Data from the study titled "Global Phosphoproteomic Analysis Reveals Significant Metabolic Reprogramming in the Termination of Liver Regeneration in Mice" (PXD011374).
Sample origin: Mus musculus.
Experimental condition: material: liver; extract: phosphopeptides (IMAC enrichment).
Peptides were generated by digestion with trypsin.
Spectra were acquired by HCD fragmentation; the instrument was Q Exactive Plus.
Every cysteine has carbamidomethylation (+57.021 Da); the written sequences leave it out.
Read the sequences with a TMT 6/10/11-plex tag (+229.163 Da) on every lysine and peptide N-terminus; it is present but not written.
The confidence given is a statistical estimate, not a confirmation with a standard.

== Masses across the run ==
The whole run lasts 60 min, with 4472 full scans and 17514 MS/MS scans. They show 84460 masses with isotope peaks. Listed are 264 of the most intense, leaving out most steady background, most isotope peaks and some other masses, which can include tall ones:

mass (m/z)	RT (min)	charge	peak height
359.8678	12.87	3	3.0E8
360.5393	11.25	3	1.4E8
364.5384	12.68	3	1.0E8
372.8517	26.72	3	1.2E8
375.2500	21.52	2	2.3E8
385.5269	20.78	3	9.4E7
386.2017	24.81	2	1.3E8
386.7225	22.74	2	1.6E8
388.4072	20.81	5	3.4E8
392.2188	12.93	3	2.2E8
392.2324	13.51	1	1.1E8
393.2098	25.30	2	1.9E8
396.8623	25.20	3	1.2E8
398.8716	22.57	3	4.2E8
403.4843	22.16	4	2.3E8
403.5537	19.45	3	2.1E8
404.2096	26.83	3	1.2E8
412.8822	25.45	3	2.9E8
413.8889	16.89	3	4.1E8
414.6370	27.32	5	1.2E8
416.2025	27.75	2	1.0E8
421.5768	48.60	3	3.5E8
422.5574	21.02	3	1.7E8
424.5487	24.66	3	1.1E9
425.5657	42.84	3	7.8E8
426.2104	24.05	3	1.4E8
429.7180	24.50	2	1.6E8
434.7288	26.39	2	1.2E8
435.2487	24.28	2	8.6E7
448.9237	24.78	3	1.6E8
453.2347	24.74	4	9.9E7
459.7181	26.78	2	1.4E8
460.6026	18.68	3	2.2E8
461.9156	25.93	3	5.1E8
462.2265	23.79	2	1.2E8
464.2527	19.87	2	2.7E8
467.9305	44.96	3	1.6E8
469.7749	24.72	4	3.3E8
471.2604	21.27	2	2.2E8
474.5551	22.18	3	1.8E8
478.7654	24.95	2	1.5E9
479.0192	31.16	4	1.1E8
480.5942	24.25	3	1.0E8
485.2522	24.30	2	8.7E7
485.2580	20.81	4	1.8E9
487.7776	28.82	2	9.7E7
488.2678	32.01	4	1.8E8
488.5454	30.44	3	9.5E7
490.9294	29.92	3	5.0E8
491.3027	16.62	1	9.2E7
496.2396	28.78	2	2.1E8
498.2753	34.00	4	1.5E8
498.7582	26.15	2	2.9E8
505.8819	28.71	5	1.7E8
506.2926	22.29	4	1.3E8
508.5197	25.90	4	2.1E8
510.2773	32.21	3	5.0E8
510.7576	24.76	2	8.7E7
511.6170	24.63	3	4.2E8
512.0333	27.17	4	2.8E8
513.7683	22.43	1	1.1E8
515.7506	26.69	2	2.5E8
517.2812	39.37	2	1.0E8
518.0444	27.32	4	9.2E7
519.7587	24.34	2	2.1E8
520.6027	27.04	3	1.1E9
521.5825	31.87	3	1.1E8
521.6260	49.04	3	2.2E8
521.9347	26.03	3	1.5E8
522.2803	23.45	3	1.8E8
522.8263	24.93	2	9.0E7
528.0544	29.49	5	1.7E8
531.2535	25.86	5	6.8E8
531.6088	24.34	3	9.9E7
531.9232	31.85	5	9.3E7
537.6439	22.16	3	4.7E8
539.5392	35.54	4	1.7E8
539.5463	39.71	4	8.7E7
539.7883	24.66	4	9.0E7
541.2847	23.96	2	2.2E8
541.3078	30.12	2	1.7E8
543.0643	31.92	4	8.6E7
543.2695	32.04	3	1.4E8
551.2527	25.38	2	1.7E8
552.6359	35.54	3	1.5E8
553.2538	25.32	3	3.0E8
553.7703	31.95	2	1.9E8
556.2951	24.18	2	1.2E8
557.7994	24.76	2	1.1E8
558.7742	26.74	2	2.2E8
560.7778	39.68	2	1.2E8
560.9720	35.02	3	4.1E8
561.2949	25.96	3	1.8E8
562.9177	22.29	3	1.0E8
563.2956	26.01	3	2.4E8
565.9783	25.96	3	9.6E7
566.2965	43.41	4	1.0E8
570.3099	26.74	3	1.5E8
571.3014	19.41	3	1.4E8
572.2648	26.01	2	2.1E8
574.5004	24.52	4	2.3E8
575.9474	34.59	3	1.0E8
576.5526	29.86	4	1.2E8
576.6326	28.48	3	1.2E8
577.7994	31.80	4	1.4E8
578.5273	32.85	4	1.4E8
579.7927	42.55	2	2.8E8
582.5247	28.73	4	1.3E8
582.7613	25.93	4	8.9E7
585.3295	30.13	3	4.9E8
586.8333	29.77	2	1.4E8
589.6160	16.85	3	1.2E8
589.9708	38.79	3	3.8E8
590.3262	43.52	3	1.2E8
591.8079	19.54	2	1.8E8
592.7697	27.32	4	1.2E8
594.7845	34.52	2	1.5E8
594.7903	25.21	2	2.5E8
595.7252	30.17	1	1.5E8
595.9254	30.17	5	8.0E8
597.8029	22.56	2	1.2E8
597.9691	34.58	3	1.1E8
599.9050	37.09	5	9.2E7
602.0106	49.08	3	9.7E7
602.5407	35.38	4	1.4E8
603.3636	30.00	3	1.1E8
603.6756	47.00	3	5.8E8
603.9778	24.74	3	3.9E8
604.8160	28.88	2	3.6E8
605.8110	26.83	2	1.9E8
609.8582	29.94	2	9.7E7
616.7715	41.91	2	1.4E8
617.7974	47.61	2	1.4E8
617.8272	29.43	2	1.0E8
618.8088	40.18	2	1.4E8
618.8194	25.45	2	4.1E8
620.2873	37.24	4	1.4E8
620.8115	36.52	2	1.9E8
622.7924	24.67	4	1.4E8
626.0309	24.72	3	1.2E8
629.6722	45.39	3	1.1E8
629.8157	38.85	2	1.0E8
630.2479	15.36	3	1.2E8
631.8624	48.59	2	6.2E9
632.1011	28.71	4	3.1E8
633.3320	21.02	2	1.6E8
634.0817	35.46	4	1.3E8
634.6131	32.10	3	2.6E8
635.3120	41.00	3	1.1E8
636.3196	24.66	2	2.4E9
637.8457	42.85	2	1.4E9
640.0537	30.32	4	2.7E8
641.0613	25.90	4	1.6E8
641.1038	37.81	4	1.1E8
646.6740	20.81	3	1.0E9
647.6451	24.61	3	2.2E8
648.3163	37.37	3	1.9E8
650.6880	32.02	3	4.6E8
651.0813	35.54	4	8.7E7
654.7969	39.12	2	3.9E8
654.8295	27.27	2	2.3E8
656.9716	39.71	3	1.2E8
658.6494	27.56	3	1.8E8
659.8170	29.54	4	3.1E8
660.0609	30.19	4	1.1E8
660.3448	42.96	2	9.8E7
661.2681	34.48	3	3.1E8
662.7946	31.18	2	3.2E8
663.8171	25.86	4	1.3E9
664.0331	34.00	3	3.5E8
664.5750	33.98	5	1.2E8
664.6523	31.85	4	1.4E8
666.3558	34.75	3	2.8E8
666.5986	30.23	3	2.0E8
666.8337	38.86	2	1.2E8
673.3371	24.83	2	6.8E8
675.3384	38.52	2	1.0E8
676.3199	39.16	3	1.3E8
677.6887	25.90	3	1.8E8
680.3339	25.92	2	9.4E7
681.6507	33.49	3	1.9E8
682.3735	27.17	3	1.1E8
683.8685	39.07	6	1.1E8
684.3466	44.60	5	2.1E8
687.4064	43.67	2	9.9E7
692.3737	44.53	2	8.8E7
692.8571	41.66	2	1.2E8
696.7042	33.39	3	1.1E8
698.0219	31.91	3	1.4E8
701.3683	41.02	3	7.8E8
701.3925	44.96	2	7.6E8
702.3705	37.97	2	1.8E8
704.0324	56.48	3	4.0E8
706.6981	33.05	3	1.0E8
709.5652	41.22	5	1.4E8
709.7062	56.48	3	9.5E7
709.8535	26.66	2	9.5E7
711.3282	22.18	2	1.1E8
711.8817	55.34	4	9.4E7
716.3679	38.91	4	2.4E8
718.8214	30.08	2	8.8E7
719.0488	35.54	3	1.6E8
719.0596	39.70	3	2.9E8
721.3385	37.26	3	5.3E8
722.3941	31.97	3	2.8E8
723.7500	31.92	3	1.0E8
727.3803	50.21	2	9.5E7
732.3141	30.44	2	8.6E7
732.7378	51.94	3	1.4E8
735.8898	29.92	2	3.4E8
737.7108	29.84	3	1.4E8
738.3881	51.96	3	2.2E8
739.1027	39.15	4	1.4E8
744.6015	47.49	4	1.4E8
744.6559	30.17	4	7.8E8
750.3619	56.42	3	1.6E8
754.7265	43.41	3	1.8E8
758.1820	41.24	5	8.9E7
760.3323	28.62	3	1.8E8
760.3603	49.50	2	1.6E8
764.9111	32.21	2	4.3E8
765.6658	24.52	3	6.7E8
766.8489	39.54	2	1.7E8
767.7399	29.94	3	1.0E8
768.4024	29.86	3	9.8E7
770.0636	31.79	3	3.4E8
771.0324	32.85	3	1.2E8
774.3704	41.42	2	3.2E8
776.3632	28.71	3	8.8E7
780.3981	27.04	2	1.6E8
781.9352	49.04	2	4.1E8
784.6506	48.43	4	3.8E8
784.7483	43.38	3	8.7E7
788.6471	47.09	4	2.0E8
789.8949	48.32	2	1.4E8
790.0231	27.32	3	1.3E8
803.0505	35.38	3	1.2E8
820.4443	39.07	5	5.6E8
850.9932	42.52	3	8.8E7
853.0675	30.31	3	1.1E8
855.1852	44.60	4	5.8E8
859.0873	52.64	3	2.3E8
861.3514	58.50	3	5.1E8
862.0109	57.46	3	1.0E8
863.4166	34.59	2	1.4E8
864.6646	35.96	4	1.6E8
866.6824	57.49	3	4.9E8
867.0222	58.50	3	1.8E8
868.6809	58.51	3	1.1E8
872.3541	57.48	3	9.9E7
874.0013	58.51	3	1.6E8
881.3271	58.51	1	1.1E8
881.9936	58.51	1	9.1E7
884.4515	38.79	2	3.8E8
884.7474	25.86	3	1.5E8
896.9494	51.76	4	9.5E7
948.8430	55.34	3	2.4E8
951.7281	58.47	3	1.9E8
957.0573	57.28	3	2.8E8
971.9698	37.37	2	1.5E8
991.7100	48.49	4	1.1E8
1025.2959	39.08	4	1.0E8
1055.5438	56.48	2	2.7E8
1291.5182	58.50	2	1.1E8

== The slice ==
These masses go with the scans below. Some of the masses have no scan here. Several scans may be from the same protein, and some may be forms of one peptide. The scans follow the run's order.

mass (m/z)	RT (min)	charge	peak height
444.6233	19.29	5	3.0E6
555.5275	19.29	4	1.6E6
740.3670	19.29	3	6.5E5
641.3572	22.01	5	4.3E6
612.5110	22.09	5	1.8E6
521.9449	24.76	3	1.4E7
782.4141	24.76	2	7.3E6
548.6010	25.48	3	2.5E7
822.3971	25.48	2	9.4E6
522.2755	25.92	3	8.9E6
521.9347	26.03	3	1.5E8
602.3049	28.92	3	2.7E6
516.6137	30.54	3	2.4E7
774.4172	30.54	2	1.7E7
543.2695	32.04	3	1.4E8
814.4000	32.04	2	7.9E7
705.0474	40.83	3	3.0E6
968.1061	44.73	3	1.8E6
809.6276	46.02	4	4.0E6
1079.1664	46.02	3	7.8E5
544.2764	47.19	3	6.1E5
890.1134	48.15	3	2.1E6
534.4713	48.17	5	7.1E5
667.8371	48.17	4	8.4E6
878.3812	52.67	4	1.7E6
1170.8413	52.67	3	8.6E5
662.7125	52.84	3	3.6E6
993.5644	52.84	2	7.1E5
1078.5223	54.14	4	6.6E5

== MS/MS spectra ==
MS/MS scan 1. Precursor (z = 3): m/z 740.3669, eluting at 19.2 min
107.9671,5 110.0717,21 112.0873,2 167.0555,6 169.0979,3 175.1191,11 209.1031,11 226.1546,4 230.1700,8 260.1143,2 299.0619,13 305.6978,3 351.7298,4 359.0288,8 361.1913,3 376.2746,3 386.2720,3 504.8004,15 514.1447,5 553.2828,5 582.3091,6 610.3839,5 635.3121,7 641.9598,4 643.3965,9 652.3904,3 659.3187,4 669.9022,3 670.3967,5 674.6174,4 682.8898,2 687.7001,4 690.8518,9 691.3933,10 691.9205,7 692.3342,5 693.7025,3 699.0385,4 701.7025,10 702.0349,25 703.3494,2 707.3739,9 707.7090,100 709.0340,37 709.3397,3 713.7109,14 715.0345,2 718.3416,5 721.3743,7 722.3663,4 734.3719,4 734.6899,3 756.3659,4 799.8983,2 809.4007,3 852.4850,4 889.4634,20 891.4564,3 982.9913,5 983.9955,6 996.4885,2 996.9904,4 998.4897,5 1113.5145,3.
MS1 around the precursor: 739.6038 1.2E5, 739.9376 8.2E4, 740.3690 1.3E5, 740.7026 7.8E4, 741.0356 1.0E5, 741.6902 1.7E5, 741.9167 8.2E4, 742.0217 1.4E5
Explained peaks:
mz,ion
110.0717,Imm-H
112.0873,Imm-R-NH3
230.1700,whole tag
305.6978,y3++
376.2746,y1
386.2720,b1
610.3839,y3
635.3121,b8-H3PO4++
692.3342,b10-H3PO4++
707.7090,p-H3PO4+++
734.3719,p-H2O+++
734.6899,p-NH3+++
756.3659,b11-H3PO4++
852.4850,y6
Peptide call: RRHS[Phospho]YENDGGQPHK (prob. 0.90)
From: Nuclear cap-binding protein subunit 1 (Ncbp1, Q3UYV9)

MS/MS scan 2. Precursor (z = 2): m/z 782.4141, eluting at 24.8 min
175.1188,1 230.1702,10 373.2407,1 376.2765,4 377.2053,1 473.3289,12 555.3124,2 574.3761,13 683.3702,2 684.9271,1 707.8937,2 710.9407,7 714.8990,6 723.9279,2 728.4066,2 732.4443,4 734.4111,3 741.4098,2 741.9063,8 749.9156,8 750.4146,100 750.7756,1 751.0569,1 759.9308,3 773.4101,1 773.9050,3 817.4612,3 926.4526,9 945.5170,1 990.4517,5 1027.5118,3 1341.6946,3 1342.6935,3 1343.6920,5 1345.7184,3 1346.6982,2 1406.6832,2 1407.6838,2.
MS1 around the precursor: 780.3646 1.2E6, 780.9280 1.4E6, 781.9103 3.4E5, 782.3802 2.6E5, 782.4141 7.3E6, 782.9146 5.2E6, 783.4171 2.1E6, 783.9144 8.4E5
Explained peaks:
mz,ion
230.1702,whole tag
376.2765,y1
377.2053,b1
473.3289,y2
555.3124,b3-CH4SO
574.3761,y3
683.3702,b4-CH4SO
750.4146,p-CH4SO++
773.4101,p-H2O++
773.9050,p-NH3++
817.4612,y6
926.4526,b7-CH4SO
945.5170,y7
990.4517,b7
Peptide call: M[Oxidation]NQQGADTPK (prob. 0.99)
From: SEC14-like protein 2 (Sec14l2, Q99J08)

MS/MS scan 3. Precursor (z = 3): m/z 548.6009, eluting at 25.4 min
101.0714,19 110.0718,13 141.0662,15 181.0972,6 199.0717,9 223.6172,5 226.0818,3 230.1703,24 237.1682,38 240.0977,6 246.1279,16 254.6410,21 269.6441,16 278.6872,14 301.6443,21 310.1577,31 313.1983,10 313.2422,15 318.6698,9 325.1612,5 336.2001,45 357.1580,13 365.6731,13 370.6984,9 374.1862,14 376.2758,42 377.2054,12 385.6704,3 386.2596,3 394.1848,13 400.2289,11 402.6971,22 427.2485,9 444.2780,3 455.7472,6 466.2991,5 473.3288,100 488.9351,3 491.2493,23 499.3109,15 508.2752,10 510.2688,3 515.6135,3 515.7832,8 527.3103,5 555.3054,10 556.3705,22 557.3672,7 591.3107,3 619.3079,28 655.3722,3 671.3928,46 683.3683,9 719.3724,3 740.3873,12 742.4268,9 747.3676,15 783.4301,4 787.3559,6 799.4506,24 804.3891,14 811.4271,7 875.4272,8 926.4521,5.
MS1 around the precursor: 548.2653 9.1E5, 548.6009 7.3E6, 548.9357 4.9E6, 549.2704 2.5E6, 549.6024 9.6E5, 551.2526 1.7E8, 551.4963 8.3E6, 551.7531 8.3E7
Against scan 2, this peptide measures about 79.97 Da heavier. The peaks in common include that scan's b1, y1 and y2.
Explained peaks:
mz,ion
101.0714,Imm-Q
230.1703,whole tag
237.1682,y2++
278.6872,y3-H3PO4++
318.6698,y3-H2O++
336.2001,y4-H3PO4++
376.2758,y1
377.2054,b1
400.2289,y6-H3PO4++
427.2485,b2-CH4SO
473.3288,y2
491.2493,b2
555.3054,b3-CH4SO
556.3705,y3-H3PO4
591.3107,a3
619.3079,b3
671.3928,y4-H3PO4
683.3683,b4-CH4SO
719.3724,a4
740.3873,b5-CH4SO
742.4268,y5-H3PO4
747.3676,b4
787.3559,b5-NH3
799.4506,y6-H3PO4
804.3891,b5
811.4271,b6-CH4SO
875.4272,b6
926.4521,b7-CH4SO
Peptide call: M[Oxidation]NQQGADT[Phospho]PK (prob. 0.99)
From: SEC14-like protein 2 (Sec14l2, Q99J08)

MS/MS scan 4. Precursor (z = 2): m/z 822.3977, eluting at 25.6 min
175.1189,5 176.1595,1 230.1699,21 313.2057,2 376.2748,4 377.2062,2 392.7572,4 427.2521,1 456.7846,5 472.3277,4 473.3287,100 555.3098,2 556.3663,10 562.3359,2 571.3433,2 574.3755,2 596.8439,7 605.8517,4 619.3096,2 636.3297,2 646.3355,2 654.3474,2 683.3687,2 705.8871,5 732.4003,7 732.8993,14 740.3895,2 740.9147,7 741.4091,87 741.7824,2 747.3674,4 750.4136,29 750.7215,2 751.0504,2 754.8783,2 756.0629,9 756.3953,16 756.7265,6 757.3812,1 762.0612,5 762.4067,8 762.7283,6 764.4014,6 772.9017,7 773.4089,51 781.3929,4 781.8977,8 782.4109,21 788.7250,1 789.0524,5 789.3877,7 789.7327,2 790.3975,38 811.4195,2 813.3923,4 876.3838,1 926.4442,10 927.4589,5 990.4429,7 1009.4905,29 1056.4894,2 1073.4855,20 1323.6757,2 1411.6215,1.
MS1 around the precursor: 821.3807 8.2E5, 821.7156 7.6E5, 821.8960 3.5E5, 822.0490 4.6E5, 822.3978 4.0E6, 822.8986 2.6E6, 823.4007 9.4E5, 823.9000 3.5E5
The same neutral mass as scan 3, at another charge and at about the same time. Recurring here: that scan's b1, b3, b4, y1 and y2.
Explained peaks:
mz,ion
230.1699,whole tag
376.2748,y1
377.2062,b1
427.2521,b2-CH4SO
473.3287,y2
555.3098,b3-CH4SO
556.3663,y3-H3PO4
619.3096,b3
636.3297,y3-H2O
654.3474,y3
683.3687,b4-CH4SO
740.3895,b5-CH4SO
747.3674,b4
773.4089,p-H3PO4++
790.3975,p-CH4SO++
813.3923,p-H2O++
990.4429,b7
1073.4855,b8-H3PO4
Peptide call: M[Oxidation]NQQGADT[Phospho]PK (prob. 0.99)
From: SEC14-like protein 2 (Sec14l2, Q99J08)

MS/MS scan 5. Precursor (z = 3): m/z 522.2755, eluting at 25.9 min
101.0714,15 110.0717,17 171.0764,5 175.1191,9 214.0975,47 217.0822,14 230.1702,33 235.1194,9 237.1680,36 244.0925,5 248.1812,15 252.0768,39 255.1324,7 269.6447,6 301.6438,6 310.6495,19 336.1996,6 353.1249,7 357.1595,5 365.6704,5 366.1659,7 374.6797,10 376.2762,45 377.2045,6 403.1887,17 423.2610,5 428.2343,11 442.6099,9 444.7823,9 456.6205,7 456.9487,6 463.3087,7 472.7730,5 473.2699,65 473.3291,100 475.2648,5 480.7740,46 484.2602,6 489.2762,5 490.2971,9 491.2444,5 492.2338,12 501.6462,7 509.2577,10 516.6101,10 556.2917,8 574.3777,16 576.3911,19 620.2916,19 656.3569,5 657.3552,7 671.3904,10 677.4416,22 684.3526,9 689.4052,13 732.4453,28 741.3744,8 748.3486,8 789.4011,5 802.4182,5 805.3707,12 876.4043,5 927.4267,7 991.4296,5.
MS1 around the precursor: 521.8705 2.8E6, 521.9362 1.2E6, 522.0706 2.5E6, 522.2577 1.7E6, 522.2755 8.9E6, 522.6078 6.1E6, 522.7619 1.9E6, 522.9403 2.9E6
Compared with scan 2, this peptide measures about 0.99 Da heavier. The peaks in common include that scan's b1, y1, y2 and y3. Moved by the same mass: that scan's b7 to 991.4296.
Explained peaks:
mz,ion
101.0714,Imm-Q
230.1702,whole tag
237.1680,y2++
244.0925,internal-GAD
336.1996,y4-H2O++
376.2762,y1
377.2045,b1
428.2343,b2-CH4SO
473.2699,y7++
473.3291,y2
492.2338,b2
556.2917,b3-CH4SO
574.3777,y3
620.2916,b3
671.3904,y4-H2O
684.3526,b4-CH4SO
689.4052,y4
741.3744,b5-CH4SO
748.3486,b4
805.3707,b5
876.4043,b6
991.4296,b7
Peptide call: M[Oxidation]N[Deamidated]QQGADTPK (prob. 0.90); else M[Oxidation]NQ[Deamidated]QGADTPK (prob. 0.10)
From: SEC14-like protein 2 (Sec14l2, Q99J08)

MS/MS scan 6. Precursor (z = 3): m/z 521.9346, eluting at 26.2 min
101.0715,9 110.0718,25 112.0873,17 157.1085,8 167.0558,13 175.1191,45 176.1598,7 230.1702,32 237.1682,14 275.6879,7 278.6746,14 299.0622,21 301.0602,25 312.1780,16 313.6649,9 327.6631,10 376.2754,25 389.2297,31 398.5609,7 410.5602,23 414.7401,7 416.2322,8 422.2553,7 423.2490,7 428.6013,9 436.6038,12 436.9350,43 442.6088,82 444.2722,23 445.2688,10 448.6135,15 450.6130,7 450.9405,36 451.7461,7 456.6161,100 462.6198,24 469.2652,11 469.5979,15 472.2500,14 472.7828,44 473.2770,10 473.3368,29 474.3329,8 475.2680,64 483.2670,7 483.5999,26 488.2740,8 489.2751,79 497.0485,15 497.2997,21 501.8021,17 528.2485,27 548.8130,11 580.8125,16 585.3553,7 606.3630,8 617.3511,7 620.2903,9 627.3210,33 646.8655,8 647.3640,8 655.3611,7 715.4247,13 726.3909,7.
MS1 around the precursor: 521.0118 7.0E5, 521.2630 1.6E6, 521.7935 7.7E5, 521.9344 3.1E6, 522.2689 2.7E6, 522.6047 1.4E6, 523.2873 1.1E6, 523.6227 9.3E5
Explained peaks: none made
Peptide call: no confident match

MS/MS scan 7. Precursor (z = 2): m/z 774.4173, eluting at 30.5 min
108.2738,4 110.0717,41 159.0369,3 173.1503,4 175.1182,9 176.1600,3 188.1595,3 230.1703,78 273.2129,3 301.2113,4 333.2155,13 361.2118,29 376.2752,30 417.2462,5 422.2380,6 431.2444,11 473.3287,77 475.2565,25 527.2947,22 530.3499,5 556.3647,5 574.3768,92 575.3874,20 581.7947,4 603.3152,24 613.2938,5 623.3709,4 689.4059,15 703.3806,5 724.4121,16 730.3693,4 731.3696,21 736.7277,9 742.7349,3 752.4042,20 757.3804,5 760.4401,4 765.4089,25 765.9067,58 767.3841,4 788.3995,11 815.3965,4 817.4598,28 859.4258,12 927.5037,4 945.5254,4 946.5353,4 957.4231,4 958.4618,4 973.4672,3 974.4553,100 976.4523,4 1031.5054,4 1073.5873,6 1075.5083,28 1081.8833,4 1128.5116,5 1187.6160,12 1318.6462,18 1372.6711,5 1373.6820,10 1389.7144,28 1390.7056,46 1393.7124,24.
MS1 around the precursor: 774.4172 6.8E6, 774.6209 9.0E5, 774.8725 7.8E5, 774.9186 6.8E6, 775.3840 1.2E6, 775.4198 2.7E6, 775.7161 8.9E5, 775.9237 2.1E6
Relative to scan 2, this peptide measures about 15.99 Da lighter. Shared peaks include scan 2's y1, y2, y3, y6 and y7. Moved by the same mass: that scan's b1 to 361.2118, b7 to 974.4553.
Explained peaks:
mz,ion
230.1703,whole tag
333.2155,a1
361.2118,b1
376.2752,y1
473.3287,y2
475.2565,b2
556.3647,y3-H2O
574.3768,y3
603.3152,b3
689.4059,y4
703.3806,a4
731.3696,b4
760.4401,y5
765.4089,p-H2O++
765.9067,p-NH3++
788.3995,b5
817.4598,y6
859.4258,b6
927.5037,y7-H2O
945.5254,y7
946.5353,y7 13C
957.4231,b7-NH3
974.4553,b7
1073.5873,y8
1075.5083,b8
1187.6160,y9
Peptide call: MNQQGADTPK (prob. 0.99)
From: SEC14-like protein 2 (Sec14l2, Q99J08)

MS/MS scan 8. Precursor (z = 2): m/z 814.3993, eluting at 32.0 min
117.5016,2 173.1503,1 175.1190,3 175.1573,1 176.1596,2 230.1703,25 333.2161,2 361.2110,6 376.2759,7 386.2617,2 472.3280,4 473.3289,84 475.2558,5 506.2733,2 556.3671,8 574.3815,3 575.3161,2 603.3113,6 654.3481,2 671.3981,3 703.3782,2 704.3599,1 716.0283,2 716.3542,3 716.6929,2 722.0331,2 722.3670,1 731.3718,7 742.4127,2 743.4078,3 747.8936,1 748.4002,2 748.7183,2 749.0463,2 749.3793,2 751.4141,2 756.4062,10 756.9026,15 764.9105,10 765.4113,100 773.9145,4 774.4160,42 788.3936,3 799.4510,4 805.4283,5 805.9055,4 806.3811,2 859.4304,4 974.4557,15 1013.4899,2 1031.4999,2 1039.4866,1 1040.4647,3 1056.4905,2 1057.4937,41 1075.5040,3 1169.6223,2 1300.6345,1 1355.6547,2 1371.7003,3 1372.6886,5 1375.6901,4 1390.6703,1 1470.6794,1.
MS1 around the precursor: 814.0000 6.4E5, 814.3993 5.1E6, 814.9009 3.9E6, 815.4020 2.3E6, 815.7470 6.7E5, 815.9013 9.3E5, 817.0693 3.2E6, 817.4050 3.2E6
Compared with scan 4, this peptide measures about 16.00 Da lighter. Shared peaks include scan 4's y1, y2 and y3. Moved by the same mass: scan 4's b1 to 361.2110, b3 to 603.3113, b4 to 731.3718, b7 to 974.4557.
Explained peaks:
mz,ion
230.1703,whole tag
333.2161,a1
361.2110,b1
376.2759,y1
473.3289,y2
475.2558,b2
556.3671,y3-H3PO4
575.3161,a3
603.3113,b3
654.3481,y3
671.3981,y4-H3PO4
703.3782,a4
731.3718,b4
765.4113,p-H3PO4++
788.3936,b5
799.4510,y6-H3PO4
859.4304,b6
974.4557,b7
1057.4937,b8-H3PO4
1169.6223,y9-H3PO4
Peptide call: MNQQGADT[Phospho]PK (prob. 0.99)
From: SEC14-like protein 2 (Sec14l2, Q99J08)

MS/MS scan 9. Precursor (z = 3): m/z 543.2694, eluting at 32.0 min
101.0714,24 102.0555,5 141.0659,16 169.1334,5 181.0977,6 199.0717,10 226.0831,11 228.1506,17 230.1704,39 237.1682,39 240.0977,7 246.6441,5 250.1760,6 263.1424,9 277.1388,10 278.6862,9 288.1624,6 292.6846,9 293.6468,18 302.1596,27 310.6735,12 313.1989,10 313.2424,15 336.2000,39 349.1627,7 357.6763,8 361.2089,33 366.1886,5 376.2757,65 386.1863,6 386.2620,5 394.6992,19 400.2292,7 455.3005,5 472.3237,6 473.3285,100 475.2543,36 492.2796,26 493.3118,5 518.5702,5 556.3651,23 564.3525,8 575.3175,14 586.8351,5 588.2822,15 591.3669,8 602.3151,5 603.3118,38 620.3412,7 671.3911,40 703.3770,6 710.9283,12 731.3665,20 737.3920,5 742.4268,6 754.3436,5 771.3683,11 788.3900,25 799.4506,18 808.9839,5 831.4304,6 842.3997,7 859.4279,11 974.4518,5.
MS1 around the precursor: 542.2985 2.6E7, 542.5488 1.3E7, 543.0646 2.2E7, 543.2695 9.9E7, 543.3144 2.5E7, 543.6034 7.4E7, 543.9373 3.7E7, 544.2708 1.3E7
Same neutral mass as scan 8, in a different charge state and at about the same time. The peaks in common include that scan's b2, b3, b4, b5, b6, b7, y1 and y2.
Explained peaks:
mz,ion
101.0714,Imm-Q
230.1704,whole tag
237.1682,y2++
278.6862,y3-H3PO4++
336.2000,y4-H3PO4++
361.2089,b1
376.2757,y1
400.2292,y6-H3PO4++
473.3285,y2
475.2543,b2
556.3651,y3-H3PO4
575.3175,a3
603.3118,b3
671.3911,y4-H3PO4
703.3770,a4
731.3665,b4
742.4268,y5-H3PO4
771.3683,b5-NH3
788.3900,b5
799.4506,y6-H3PO4
831.4304,a6
842.3997,b6-NH3
859.4279,b6
974.4518,b7
Peptide call: MNQQGADT[Phospho]PK (prob. 0.99)
From: SEC14-like protein 2 (Sec14l2, Q99J08)

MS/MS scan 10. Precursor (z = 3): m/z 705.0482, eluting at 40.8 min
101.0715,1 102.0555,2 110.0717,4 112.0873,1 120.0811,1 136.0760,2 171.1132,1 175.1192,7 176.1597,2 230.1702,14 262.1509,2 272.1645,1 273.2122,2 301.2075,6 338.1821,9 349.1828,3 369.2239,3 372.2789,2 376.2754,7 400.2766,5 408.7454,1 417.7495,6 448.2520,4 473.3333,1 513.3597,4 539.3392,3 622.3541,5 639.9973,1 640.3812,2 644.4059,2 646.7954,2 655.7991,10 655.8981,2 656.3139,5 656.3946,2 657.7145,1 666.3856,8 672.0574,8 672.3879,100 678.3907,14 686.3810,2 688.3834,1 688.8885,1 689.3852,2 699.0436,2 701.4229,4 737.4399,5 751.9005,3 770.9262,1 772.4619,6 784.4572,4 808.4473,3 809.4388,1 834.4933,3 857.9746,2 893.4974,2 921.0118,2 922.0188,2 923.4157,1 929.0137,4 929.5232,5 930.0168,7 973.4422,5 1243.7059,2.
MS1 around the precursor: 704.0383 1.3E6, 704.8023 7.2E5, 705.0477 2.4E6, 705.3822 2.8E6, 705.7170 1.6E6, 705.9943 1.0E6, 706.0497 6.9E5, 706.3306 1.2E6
Explained peaks:
mz,ion
112.0873,Imm-R-NH3
175.1192,y1
230.1702,whole tag
262.1509,y2
273.2122,a1
301.2075,b1
349.1828,y3
372.2789,a2
400.2766,b2
448.2520,y4
513.3597,b3
622.3541,y11-H3PO4++
644.4059,b4
672.3879,p-H3PO4+++
686.3810,y13-H3PO4++
699.0436,p-H2O+++
701.4229,b5
751.9005,y14-H3PO4++
772.4619,b6
784.4572,b13-H3PO4++
808.4473,y15-H3PO4++
857.9746,y16-H3PO4++
1243.7059,y11-H3PO4
Peptide call: AVIMGAPGS[Phospho]GKGTVSSR (prob. 0.60); else AVIMGAPGSGKGT[Phospho]VSSR (prob. 0.40)
From: GTP:AMP phosphotransferase AK3, mitochondrial (Ak3, Q9WTP7)

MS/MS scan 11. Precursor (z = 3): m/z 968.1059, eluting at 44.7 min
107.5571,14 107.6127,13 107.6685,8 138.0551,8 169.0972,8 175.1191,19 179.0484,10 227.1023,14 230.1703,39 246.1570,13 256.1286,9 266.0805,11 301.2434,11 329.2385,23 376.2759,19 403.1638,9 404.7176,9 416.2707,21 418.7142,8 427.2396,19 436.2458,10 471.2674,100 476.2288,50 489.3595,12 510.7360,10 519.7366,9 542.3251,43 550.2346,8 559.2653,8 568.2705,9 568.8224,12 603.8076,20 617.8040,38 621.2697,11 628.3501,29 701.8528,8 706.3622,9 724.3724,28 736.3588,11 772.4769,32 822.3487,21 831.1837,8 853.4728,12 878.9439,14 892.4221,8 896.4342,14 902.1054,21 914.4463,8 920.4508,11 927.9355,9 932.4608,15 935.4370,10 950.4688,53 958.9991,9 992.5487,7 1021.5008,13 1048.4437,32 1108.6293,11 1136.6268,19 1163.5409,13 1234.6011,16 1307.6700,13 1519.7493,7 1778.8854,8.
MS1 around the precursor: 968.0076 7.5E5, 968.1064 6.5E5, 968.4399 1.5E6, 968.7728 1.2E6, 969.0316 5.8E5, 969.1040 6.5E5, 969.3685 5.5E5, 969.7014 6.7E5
Explained peaks:
mz,ion
169.0972,internal-PA
175.1191,y1
227.1023,internal-PE
230.1703,whole tag
246.1570,y2
256.1286,internal-PAS
403.1638,y8-NH3++
418.7142,b5++
427.2396,b6-H3PO4++
471.2674,y5
476.2288,b6++
510.7360,b7-H2O++
542.3251,b3-H3PO4
550.2346,internal-PASM[Oxidation]F
559.2653,b8-H2O++
568.2705,b8++
617.8040,b9++
621.2697,internal-PASM[Oxidation]FA
701.8528,b11++
724.3724,y8-H3PO4
736.3588,b12-H2O++
822.3487,y8
853.4728,b6-H3PO4
878.9439,b15-H3PO4++
892.4221,b14++
927.9355,b15++
950.4688,y10-H3PO4
1021.5008,y11-H3PO4
1048.4437,y10
1136.6268,b9-H3PO4
1234.6011,b9
Peptide call: SRS[Phospho]PVDSPVPASM[Oxidation]FAPEPSS[Phospho]PGAAR (prob. 0.75); else S[Phospho]RSPVDSPVPASM[Oxidation]FAPEPSS[Phospho]PGAAR (prob. 0.15); else SRS[Phospho]PVDSPVPASM[Oxidation]FAPEPS[Phospho]SPGAAR (prob. 0.05)
From: GTP-binding protein 1 (Gtpbp1, O08582)

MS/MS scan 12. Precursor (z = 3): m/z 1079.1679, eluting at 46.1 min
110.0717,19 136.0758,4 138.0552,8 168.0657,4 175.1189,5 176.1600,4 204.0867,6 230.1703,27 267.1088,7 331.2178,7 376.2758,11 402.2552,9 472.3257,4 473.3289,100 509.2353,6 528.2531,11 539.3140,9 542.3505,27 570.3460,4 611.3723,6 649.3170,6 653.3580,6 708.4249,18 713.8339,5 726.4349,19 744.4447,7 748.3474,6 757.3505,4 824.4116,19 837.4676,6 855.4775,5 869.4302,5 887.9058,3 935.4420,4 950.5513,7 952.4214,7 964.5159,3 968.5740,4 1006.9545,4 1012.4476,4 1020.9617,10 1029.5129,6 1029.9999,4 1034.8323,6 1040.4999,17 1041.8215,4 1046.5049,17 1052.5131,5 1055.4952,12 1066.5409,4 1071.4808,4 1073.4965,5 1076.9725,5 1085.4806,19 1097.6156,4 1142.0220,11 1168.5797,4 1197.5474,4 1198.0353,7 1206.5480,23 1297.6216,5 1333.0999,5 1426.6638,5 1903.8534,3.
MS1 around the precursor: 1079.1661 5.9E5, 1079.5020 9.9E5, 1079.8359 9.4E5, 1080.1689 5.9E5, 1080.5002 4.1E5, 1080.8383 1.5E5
Explained peaks:
mz,ion
110.0717,Imm-H
230.1703,whole tag
267.1088,internal-EH
331.2178,b1
376.2758,y1
402.2552,b2
473.3289,y2
509.2353,internal-EHEL
528.2531,b8++
539.3140,b3
542.3505,y3-H3PO4
649.3170,b10++
653.3580,b4
713.8339,b11++
726.4349,y5-H3PO4
748.3474,b12-H2O++
757.3505,b12++
824.4116,y5
855.4775,y6-H3PO4
869.4302,b6
887.9058,b14++
935.4420,y6-H2O
952.4214,b15++
1012.4476,b16-NH3++
1020.9617,b16++
1046.5049,p-H3PO4+++
1055.4952,b8
1066.5409,y7
1073.4965,p-NH3+++
1076.9725,b17-NH3++
1085.4806,b17++
1142.0220,b18++
1168.5797,b9
1197.5474,b19-H2O++
1198.0353,b19-NH3++
1206.5480,b19++
1297.6216,b10
1333.0999,b22-H3PO4++
1426.6638,b11
1903.8534,b15
Peptide call: TAHNSEADLEESFNEHELEPSS[Phospho]PK (prob. 0.98)
From: PHD finger protein 6 (Phf6, Q9D4J7)

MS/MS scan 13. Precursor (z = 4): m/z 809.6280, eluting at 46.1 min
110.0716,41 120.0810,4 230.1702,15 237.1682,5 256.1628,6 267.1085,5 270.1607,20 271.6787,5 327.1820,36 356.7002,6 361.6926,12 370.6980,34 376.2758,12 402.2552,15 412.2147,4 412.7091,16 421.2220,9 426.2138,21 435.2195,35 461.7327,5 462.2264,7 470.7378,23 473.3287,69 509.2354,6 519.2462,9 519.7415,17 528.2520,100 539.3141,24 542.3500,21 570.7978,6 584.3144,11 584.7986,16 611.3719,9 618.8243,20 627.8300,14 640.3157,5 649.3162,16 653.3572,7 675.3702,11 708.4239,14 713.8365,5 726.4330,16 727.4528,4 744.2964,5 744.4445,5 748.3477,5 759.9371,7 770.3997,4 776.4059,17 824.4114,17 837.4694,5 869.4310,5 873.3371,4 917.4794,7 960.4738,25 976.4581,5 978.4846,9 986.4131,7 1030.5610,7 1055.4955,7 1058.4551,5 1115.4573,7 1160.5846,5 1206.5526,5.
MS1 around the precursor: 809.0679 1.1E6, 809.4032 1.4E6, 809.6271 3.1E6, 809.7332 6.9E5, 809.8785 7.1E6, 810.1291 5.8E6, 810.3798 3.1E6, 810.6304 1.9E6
Same neutral mass as scan 12, at another charge and at about the same time. The peaks in common include scan 12's b8, b8++, b10++, b11++, b19++, y1, y2 and y5.
Explained peaks:
mz,ion
110.0716,Imm-H
120.0810,Imm-F
230.1702,whole tag
237.1682,y2++
267.1085,internal-EH
270.1607,b3++
271.6787,y3-H3PO4++
327.1820,b4++
361.6926,b5-H2O++
370.6980,b5++
376.2758,y1
402.2552,b2
412.7091,y5++
426.2138,b6-H2O++
435.2195,b6++
461.7327,b7-H2O++
462.2264,b7-NH3++
470.7378,b7++
473.3287,y2
509.2354,internal-EHEL
519.2462,b8-H2O++
519.7415,b8-NH3++
528.2520,b8++
539.3141,b3
542.3500,y3-H3PO4
584.7986,b9++
649.3162,b10++
653.3572,b4
713.8365,b11++
726.4330,y5-H3PO4
748.3477,b12-H2O++
824.4114,y5
869.4310,b6
1055.4955,b8
1206.5526,b19++
Peptide call: TAHNSEADLEESFNEHELEPSS[Phospho]PK (prob. 0.99)
From: PHD finger protein 6 (Phf6, Q9D4J7)

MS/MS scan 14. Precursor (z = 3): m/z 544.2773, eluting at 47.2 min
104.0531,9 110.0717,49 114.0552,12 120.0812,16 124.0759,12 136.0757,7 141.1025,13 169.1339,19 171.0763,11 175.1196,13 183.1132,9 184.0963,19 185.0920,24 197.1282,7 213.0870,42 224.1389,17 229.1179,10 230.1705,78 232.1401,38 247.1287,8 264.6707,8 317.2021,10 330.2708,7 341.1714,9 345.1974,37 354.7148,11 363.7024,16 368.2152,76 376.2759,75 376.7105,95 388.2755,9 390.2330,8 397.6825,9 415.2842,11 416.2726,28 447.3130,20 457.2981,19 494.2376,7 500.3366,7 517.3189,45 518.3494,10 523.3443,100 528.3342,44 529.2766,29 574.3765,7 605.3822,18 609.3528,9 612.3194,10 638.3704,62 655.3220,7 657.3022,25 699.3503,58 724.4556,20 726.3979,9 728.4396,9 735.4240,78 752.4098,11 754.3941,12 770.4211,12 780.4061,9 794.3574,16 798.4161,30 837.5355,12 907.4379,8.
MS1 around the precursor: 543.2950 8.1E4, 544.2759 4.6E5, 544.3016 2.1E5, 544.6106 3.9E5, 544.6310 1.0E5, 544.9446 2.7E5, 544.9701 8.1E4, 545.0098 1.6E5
Explained peaks:
mz,ion
120.0812,Imm-F
230.1705,whole tag
317.2021,a1
345.1974,b1
368.2152,y4++
376.2759,y1
523.3443,y2
529.2766,b3
612.3194,b4-H3PO4
638.3704,y3
699.3503,b5-H3PO4
735.4240,y4
798.4161,b6-H3PO4
Peptide call: DPST[Phospho]SVPDFK (prob. 0.50); else DPSTS[Phospho]VPDFK (prob. 0.45)
From: Serine/threonine-protein phosphatase 6 regulatory subunit 1 (Ppp6r1, Q7TSI3)

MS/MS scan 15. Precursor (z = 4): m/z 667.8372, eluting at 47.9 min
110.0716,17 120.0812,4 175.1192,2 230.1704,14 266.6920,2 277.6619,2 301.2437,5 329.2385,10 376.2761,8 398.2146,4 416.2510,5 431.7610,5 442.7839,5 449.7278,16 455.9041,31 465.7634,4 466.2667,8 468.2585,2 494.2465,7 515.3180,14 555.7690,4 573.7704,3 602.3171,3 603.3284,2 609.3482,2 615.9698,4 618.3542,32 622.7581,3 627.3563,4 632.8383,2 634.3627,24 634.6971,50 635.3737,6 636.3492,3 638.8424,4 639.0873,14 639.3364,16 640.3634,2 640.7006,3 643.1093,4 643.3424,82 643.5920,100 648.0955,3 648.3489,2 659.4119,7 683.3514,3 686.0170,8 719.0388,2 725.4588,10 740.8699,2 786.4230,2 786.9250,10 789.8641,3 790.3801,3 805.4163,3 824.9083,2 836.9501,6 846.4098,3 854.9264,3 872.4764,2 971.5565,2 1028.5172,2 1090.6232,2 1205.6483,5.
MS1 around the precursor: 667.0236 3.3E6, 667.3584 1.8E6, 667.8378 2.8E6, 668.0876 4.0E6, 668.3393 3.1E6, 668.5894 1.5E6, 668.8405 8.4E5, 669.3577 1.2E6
Explained peaks:
mz,ion
110.0716,Imm-H
175.1192,y1
230.1704,whole tag
277.6619,y5-H3PO4++
398.2146,y4-H3PO4
416.2510,b1
431.7610,b5++
449.7278,y8-H3PO4++
468.2585,internal-DVRP
515.3180,b2
555.7690,y10-H3PO4++
603.3284,b8++
643.3424,p-H3PO4++++
643.5920,p-H3PO4++++ 13C
683.3514,y6-H3PO4
725.4588,b4
740.8699,y13-H3PO4++
789.8641,y13++
836.9501,b12++
854.9264,y15-H3PO4++
1028.5172,y18-H3PO4++
1090.6232,b7
1205.6483,b8
Peptide call: WVPLHLDDVRPDSQERPGS[Phospho]R (prob. 0.65); else WVPLHLDDVRPDS[Phospho]QERPGSR (prob. 0.30)
From: La ribonucleoprotein 1B (Larp1b, F6U5V1)

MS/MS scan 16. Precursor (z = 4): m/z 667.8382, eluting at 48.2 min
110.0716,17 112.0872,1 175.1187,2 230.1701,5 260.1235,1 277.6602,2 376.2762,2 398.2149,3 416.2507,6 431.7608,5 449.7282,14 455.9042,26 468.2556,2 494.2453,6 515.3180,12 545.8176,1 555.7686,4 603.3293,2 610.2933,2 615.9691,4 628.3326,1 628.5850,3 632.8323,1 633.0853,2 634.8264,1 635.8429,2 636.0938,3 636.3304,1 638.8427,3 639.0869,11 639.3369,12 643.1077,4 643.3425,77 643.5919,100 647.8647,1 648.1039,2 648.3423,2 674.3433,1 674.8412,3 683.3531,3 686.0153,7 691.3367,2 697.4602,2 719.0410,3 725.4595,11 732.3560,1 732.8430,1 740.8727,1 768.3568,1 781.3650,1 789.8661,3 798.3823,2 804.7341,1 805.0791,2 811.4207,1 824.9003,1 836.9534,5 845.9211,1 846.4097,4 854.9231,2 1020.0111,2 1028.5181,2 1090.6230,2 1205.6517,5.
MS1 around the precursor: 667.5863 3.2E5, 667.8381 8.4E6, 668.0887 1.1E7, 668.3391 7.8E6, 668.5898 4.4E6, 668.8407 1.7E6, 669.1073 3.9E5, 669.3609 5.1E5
Explained peaks:
mz,ion
110.0716,Imm-H
112.0872,Imm-R-NH3
175.1187,y1
230.1701,whole tag
277.6602,y5-H3PO4++
398.2149,y4-H3PO4
416.2507,b1
431.7608,b5++
449.7282,y8-H3PO4++
468.2556,internal-DVRP
515.3180,b2
545.8176,b7++
555.7686,y10-H3PO4++
603.3293,b8++
643.3425,p-H3PO4++++
643.5919,p-H3PO4++++ 13C
683.3531,y6-H3PO4
691.3367,internal-PLHLDD
697.4602,a4
725.4595,b4
740.8727,y13-H3PO4++
798.3823,y14-H3PO4++
811.4207,y7-H3PO4
836.9534,b12++
854.9231,y15-H3PO4++
1028.5181,y18-H3PO4++
1090.6230,b7
1205.6517,b8
Peptide call: WVPLHLDDVRPDSQERPGS[Phospho]R (prob. 0.85); else WVPLHLDDVRPDS[Phospho]QERPGSR (prob. 0.15)
From: La ribonucleoprotein 1B (Larp1b, F6U5V1)

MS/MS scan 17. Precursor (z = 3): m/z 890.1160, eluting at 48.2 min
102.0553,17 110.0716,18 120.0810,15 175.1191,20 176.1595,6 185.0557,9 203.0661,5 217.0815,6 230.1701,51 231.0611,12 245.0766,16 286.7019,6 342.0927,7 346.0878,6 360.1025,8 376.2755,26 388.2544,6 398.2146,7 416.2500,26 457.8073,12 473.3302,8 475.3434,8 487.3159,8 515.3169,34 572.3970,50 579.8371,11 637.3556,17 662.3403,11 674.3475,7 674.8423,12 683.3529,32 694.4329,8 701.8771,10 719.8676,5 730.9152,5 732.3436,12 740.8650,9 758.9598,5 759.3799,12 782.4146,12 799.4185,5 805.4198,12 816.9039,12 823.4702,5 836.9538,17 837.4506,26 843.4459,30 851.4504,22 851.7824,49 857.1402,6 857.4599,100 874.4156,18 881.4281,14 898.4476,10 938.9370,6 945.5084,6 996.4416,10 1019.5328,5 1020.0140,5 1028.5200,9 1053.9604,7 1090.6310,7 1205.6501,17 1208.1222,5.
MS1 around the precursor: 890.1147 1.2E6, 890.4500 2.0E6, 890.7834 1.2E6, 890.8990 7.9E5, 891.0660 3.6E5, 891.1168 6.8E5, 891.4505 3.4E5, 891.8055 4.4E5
Explained peaks:
mz,ion
102.0553,Imm-E
110.0716,Imm-H
175.1191,y1
230.1701,whole tag
388.2544,a1
398.2146,y4-H2O
416.2500,b1
487.3159,a2
515.3169,b2
683.3529,y6-H2O
730.9152,b10++
732.3436,y12++
740.8650,y13-H3PO4++
836.9538,b12++
837.4506,b12++ 13C
857.4599,p-H3PO4+++
898.4476,y8-H3PO4
1028.5200,y18-H3PO4++
1090.6310,b7
1205.6501,b8
Peptide call: WVPLHLDDVRPDS[Phospho]QERPGSR (prob. 0.50); else WVPLHLDDVRPDSQERPGS[Phospho]R (prob. 0.40)
From: La ribonucleoprotein 1B (Larp1b, F6U5V1)

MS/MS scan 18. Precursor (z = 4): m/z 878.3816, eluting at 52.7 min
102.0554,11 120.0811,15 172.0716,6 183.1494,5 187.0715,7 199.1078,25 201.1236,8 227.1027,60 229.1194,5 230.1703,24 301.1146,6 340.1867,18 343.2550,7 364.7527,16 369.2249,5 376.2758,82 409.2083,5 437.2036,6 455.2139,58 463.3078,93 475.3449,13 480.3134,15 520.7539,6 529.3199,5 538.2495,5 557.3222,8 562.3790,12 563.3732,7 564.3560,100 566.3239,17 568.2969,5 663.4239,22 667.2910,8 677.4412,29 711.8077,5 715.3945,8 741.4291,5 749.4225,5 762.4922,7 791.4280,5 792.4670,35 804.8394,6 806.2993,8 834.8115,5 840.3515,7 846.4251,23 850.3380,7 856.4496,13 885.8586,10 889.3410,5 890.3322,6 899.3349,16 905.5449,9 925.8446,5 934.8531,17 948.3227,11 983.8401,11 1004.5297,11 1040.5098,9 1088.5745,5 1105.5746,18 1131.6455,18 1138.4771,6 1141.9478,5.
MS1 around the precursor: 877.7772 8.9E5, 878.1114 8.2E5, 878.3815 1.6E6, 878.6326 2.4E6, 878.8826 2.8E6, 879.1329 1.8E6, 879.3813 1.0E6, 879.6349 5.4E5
Explained peaks:
mz,ion
102.0554,Imm-E
120.0811,Imm-F
172.0716,internal-NG
187.0715,internal-GE
199.1078,internal-EP-CO
201.1236,internal-LD-CO
227.1027,internal-EP
229.1194,internal-LD
230.1703,whole tag
301.1146,internal-NGE
340.1867,internal-PEL
343.2550,b1
376.2758,y1
455.2139,internal-PELD
463.3078,y2
480.3134,b2
520.7539,b8-H3PO4++
557.3222,y8-H2O++
564.3560,y3
566.3239,y8++
568.2969,internal-PELDL
677.4412,y4
741.4291,b5
792.4670,y5
806.2993,b12-H3PO4++
834.8115,b13-H3PO4++
856.4496,b6
899.3349,b14-H3PO4++
905.5449,y6
934.8531,b15-H3PO4++
948.3227,b14++
983.8401,b15++
1131.6455,y8
1138.4771,b8
Peptide call: LHGGFDS[Phospho]DCS[Phospho]EDGEALNGEPELDLTSK (prob. 0.99)
From: GTP-binding protein 1 (Gtpbp1, O08582)

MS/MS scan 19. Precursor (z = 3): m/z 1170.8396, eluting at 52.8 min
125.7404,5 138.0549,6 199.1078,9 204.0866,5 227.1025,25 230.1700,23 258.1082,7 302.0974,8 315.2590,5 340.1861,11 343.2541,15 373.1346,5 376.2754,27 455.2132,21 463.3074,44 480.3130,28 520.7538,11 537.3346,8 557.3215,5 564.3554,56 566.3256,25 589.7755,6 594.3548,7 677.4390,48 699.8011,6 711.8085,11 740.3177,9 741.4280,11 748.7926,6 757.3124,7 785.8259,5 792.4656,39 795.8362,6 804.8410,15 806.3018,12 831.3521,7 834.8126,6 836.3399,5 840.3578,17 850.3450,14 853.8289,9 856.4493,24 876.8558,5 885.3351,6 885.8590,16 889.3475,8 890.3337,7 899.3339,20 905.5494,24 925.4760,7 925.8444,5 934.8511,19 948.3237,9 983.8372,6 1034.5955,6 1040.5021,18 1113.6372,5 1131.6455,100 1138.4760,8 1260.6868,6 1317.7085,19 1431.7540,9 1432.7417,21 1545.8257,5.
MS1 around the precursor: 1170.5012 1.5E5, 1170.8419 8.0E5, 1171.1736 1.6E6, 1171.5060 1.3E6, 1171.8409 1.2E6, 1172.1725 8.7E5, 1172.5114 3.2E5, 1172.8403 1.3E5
Same neutral mass as scan 18, at another charge and at about the same time. Recurring here: that scan's y1, y2, y3, y4, y5, y6, y8 and y8++.
Explained peaks:
mz,ion
199.1078,internal-EP-CO
227.1025,internal-EP
230.1700,whole tag
258.1082,internal-GEA
302.0974,internal-EDG
315.2590,a1
340.1861,internal-PEL
343.2541,b1
373.1346,internal-DGEA
376.2754,y1
455.2132,internal-PELD
463.3074,y2
480.3130,b2
520.7538,b8-H3PO4++
537.3346,b3
557.3215,y8-H2O++
564.3554,y3
566.3256,y8++
594.3548,b4
677.4390,y4
741.4280,b5
748.7926,b11-H3PO4++
792.4656,y5
806.3018,b12-H3PO4++
834.8126,b13-H3PO4++
856.4493,b6
899.3339,b14-H3PO4++
905.5494,y6
925.4760,b7-H3PO4
934.8511,b15-H3PO4++
948.3237,b14++
983.8372,b15++
1034.5955,y7
1040.5021,b8-H3PO4
1113.6372,y8-H2O
1131.6455,y8
1138.4760,b8
1260.6868,y9
1317.7085,y10
1431.7540,y11
Peptide call: LHGGFDS[Phospho]DCS[Phospho]EDGEALNGEPELDLTSK (prob. 0.99)
From: GTP-binding protein 1 (Gtpbp1, O08582)

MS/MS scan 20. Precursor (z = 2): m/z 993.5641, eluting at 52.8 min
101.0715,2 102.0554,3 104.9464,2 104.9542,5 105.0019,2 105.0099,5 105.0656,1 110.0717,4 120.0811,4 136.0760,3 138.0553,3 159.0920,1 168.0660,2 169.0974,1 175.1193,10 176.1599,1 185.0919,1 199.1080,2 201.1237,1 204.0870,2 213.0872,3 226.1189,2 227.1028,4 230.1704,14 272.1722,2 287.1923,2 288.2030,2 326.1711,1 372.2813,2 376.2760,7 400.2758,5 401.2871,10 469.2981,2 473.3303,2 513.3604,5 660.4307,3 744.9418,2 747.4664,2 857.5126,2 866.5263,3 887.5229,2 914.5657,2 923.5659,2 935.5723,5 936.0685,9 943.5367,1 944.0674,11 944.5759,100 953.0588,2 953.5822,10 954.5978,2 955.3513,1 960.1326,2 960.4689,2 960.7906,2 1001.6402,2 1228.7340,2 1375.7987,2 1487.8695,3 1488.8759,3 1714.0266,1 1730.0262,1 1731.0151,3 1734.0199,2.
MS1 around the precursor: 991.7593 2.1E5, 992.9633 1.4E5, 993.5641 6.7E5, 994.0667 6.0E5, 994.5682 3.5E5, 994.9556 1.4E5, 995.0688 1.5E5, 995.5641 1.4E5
Explained peaks:
mz,ion
101.0715,Imm-Q
120.0811,Imm-F
175.1193,y1
230.1704,whole tag
287.1923,b1
288.2030,y2
372.2813,a2
400.2758,b2
401.2871,y3
513.3604,b3
660.4307,b4
744.9418,y11-H3PO4++
747.4664,b5
857.5126,b12-H3PO4++
887.5229,b7-H3PO4
944.5759,p-H3PO4++
1001.6402,y6
1228.7340,y9-H3PO4
1375.7987,y10-H3PO4
1487.8695,b10-H3PO4
1488.8759,y11-H3PO4
1714.0266,b12-H3PO4
Peptide call: GLLFSAS[Phospho]KQDLLR (prob. 0.90); else GLLFS[Phospho]ASKQDLLR (prob. 0.05)
From: SEC14-like protein 2 (Sec14l2, Q99J08)

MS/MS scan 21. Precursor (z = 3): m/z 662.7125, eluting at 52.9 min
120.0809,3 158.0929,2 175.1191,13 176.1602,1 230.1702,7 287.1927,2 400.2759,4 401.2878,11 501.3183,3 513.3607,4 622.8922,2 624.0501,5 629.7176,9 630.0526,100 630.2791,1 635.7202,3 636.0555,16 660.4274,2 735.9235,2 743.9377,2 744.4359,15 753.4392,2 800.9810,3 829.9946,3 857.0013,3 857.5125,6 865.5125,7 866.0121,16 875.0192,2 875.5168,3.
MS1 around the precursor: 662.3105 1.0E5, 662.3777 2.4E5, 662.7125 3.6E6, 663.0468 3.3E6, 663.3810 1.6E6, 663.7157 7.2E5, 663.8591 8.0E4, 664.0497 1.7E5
Same neutral mass as scan 20, in a different charge state and at about the same time. A modification may sit on another residue here, which would move the fragments between the two sites. Recurring here: that scan's b1, b2, b3, b4, y1 and y3.
Explained peaks:
mz,ion
120.0809,Imm-F
158.0929,y1-NH3
175.1191,y1
230.1702,whole tag
287.1927,b1
400.2759,b2
401.2878,y3
501.3183,y6++
513.3607,b3
622.8922,b8-H3PO4++
630.0526,p-H3PO4+++
660.4274,b4
744.4359,b10-H3PO4++
800.9810,b11-H3PO4++
857.5125,b12-H3PO4++
Peptide call: GLLFS[Phospho]ASKQDLLR (prob. 0.55); else GLLFSAS[Phospho]KQDLLR (prob. 0.45)
From: SEC14-like protein 2 (Sec14l2, Q99J08)

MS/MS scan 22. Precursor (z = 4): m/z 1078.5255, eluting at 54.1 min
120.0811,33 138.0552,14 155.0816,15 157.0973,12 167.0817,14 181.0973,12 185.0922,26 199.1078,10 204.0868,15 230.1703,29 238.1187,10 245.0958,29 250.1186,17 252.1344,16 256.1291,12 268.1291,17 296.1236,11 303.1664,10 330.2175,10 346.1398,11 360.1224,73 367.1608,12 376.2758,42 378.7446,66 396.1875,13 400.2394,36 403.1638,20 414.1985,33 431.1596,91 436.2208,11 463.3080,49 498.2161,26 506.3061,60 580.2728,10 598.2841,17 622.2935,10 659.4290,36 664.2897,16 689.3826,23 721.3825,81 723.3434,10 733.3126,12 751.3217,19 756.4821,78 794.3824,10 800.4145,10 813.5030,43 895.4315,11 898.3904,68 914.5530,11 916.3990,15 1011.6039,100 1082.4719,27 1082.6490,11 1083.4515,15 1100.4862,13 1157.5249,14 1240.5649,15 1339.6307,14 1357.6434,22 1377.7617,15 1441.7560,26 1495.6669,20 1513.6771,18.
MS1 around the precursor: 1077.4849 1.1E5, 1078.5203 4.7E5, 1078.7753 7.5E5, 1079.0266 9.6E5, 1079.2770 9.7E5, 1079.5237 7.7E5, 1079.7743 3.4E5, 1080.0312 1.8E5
Explained peaks:
mz,ion
120.0811,Imm-F
155.0816,internal-PG
157.0973,internal-PS-CO
167.0817,internal-PS-H2O
181.0973,internal-PT-H2O
185.0922,internal-PS
199.1078,internal-PT
230.1703,whole tag
238.1187,internal-PTG-H2O
245.0958,internal-PM[Oxidation]
252.1344,internal-PPG
256.1291,internal-PTG
330.2175,y4++
360.1224,internal-PM[Oxidation]D
376.2758,y1
378.7446,y5++
400.2394,b2-H3PO4
414.1985,internal-PSTQ
431.1596,internal-PM[Oxidation]DA
436.2208,internal-PPGPS
463.3080,y2
498.2161,b2
506.3061,y8++
598.2841,internal-PSPSTQ
659.4290,y4
664.2897,b4-H2O
689.3826,y12-CH4SO++
721.3825,y12++
751.3217,b5-H2O
756.4821,y5
813.5030,y6
898.3904,b6-H2O
914.5530,y7
916.3990,b6
1011.6039,y8
1082.4719,b8-H2O
1082.6490,y9
1100.4862,b8
1377.7617,y12-CH4SO
1441.7560,y12
1495.6669,b12-H2O
1513.6771,b12
Peptide call: TS[Phospho]PSSFPSPSTQPPGPSWTATFDTVPM[Oxidation]DAPTGPPVSK (prob. 0.80); else T[Phospho]SPSSFPSPSTQPPGPSWTATFDTVPM[Oxidation]DAPTGPPVSK (prob. 0.05)
From: Serine/threonine-protein phosphatase 6 regulatory subunit 1 (Ppp6r1, Q7TSI3)

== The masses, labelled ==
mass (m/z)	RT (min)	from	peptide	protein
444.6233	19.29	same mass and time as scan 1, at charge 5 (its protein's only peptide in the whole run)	RRHS[Phospho]YENDGGQPHK	Ncbp1 (rests on one peptide)
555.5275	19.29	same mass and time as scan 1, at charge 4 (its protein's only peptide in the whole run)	RRHS[Phospho]YENDGGQPHK	Ncbp1 (rests on one peptide)
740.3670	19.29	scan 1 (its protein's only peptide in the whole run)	RRHS[Phospho]YENDGGQPHK	Ncbp1 (rests on one peptide)
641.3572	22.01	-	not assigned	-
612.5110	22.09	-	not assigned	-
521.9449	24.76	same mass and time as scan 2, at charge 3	M[Oxidation]NQQGADTPK	Sec14l2
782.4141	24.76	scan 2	M[Oxidation]NQQGADTPK	Sec14l2
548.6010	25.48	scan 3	M[Oxidation]NQQGADT[Phospho]PK	Sec14l2
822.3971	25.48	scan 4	M[Oxidation]NQQGADT[Phospho]PK	Sec14l2
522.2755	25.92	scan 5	M[Oxidation]N[Deamidated]QQGADTPK (site uncertain)	Sec14l2
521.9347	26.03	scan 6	not assigned	-
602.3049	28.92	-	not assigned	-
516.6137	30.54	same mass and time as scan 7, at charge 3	MNQQGADTPK	Sec14l2
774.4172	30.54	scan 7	MNQQGADTPK	Sec14l2
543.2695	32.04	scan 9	MNQQGADT[Phospho]PK	Sec14l2
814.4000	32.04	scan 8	MNQQGADT[Phospho]PK	Sec14l2
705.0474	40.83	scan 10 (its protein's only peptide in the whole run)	AVIMGAPGS[Phospho]GKGTVSSR (site uncertain)	Ak3 (rests on one peptide)
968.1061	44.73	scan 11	SRS[Phospho]PVDSPVPASM[Oxidation]FAPEPSS[Phospho]PGAAR (site uncertain)	Gtpbp1
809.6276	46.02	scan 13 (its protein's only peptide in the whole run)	TAHNSEADLEESFNEHELEPSS[Phospho]PK	Phf6 (rests on one peptide)
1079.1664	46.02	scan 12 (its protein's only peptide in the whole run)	TAHNSEADLEESFNEHELEPSS[Phospho]PK	Phf6 (rests on one peptide)
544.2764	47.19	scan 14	DPST[Phospho]SVPDFK (site uncertain)	Ppp6r1
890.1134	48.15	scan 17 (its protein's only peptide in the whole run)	WVPLHLDDVRPDS[Phospho]QERPGSR (site uncertain)	Larp1b (rests on one peptide)
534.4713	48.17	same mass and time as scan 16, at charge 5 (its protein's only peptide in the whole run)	WVPLHLDDVRPDSQERPGS[Phospho]R (site uncertain)	Larp1b (rests on one peptide)
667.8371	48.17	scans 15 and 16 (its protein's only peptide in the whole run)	WVPLHLDDVRPDSQERPGS[Phospho]R (site uncertain)	Larp1b (rests on one peptide)
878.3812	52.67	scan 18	LHGGFDS[Phospho]DCS[Phospho]EDGEALNGEPELDLTSK	Gtpbp1
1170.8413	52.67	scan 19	LHGGFDS[Phospho]DCS[Phospho]EDGEALNGEPELDLTSK	Gtpbp1
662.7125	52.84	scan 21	GLLFS[Phospho]ASKQDLLR (site uncertain)	Sec14l2
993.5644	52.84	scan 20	GLLFSAS[Phospho]KQDLLR (site uncertain)	Sec14l2
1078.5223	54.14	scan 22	TS[Phospho]PSSFPSPSTQPPGPSWTATFDTVPM[Oxidation]DAPTGPPVSK (site uncertain)	Ppp6r1

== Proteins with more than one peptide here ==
- Scans 2, 3, 4, 5, 7, 8, 9, 20 and 21: 2 peptides of SEC14-like protein 2 (Sec14l2, Q99J08). These scans cover residues 110-122 and 394-403 of its 403 residues.
- Scans 11, 18 and 19: 2 peptides of GTP-binding protein 1 (Gtpbp1, O08582). These scans cover residues 6-30 and 38-64 of its 668 residues.
- Scans 14 and 22: 2 peptides of Serine/threonine-protein phosphatase 6 regulatory subunit 1 (Ppp6r1, Q7TSI3). These scans cover residues 691-727 and 804-813 of its 856 residues.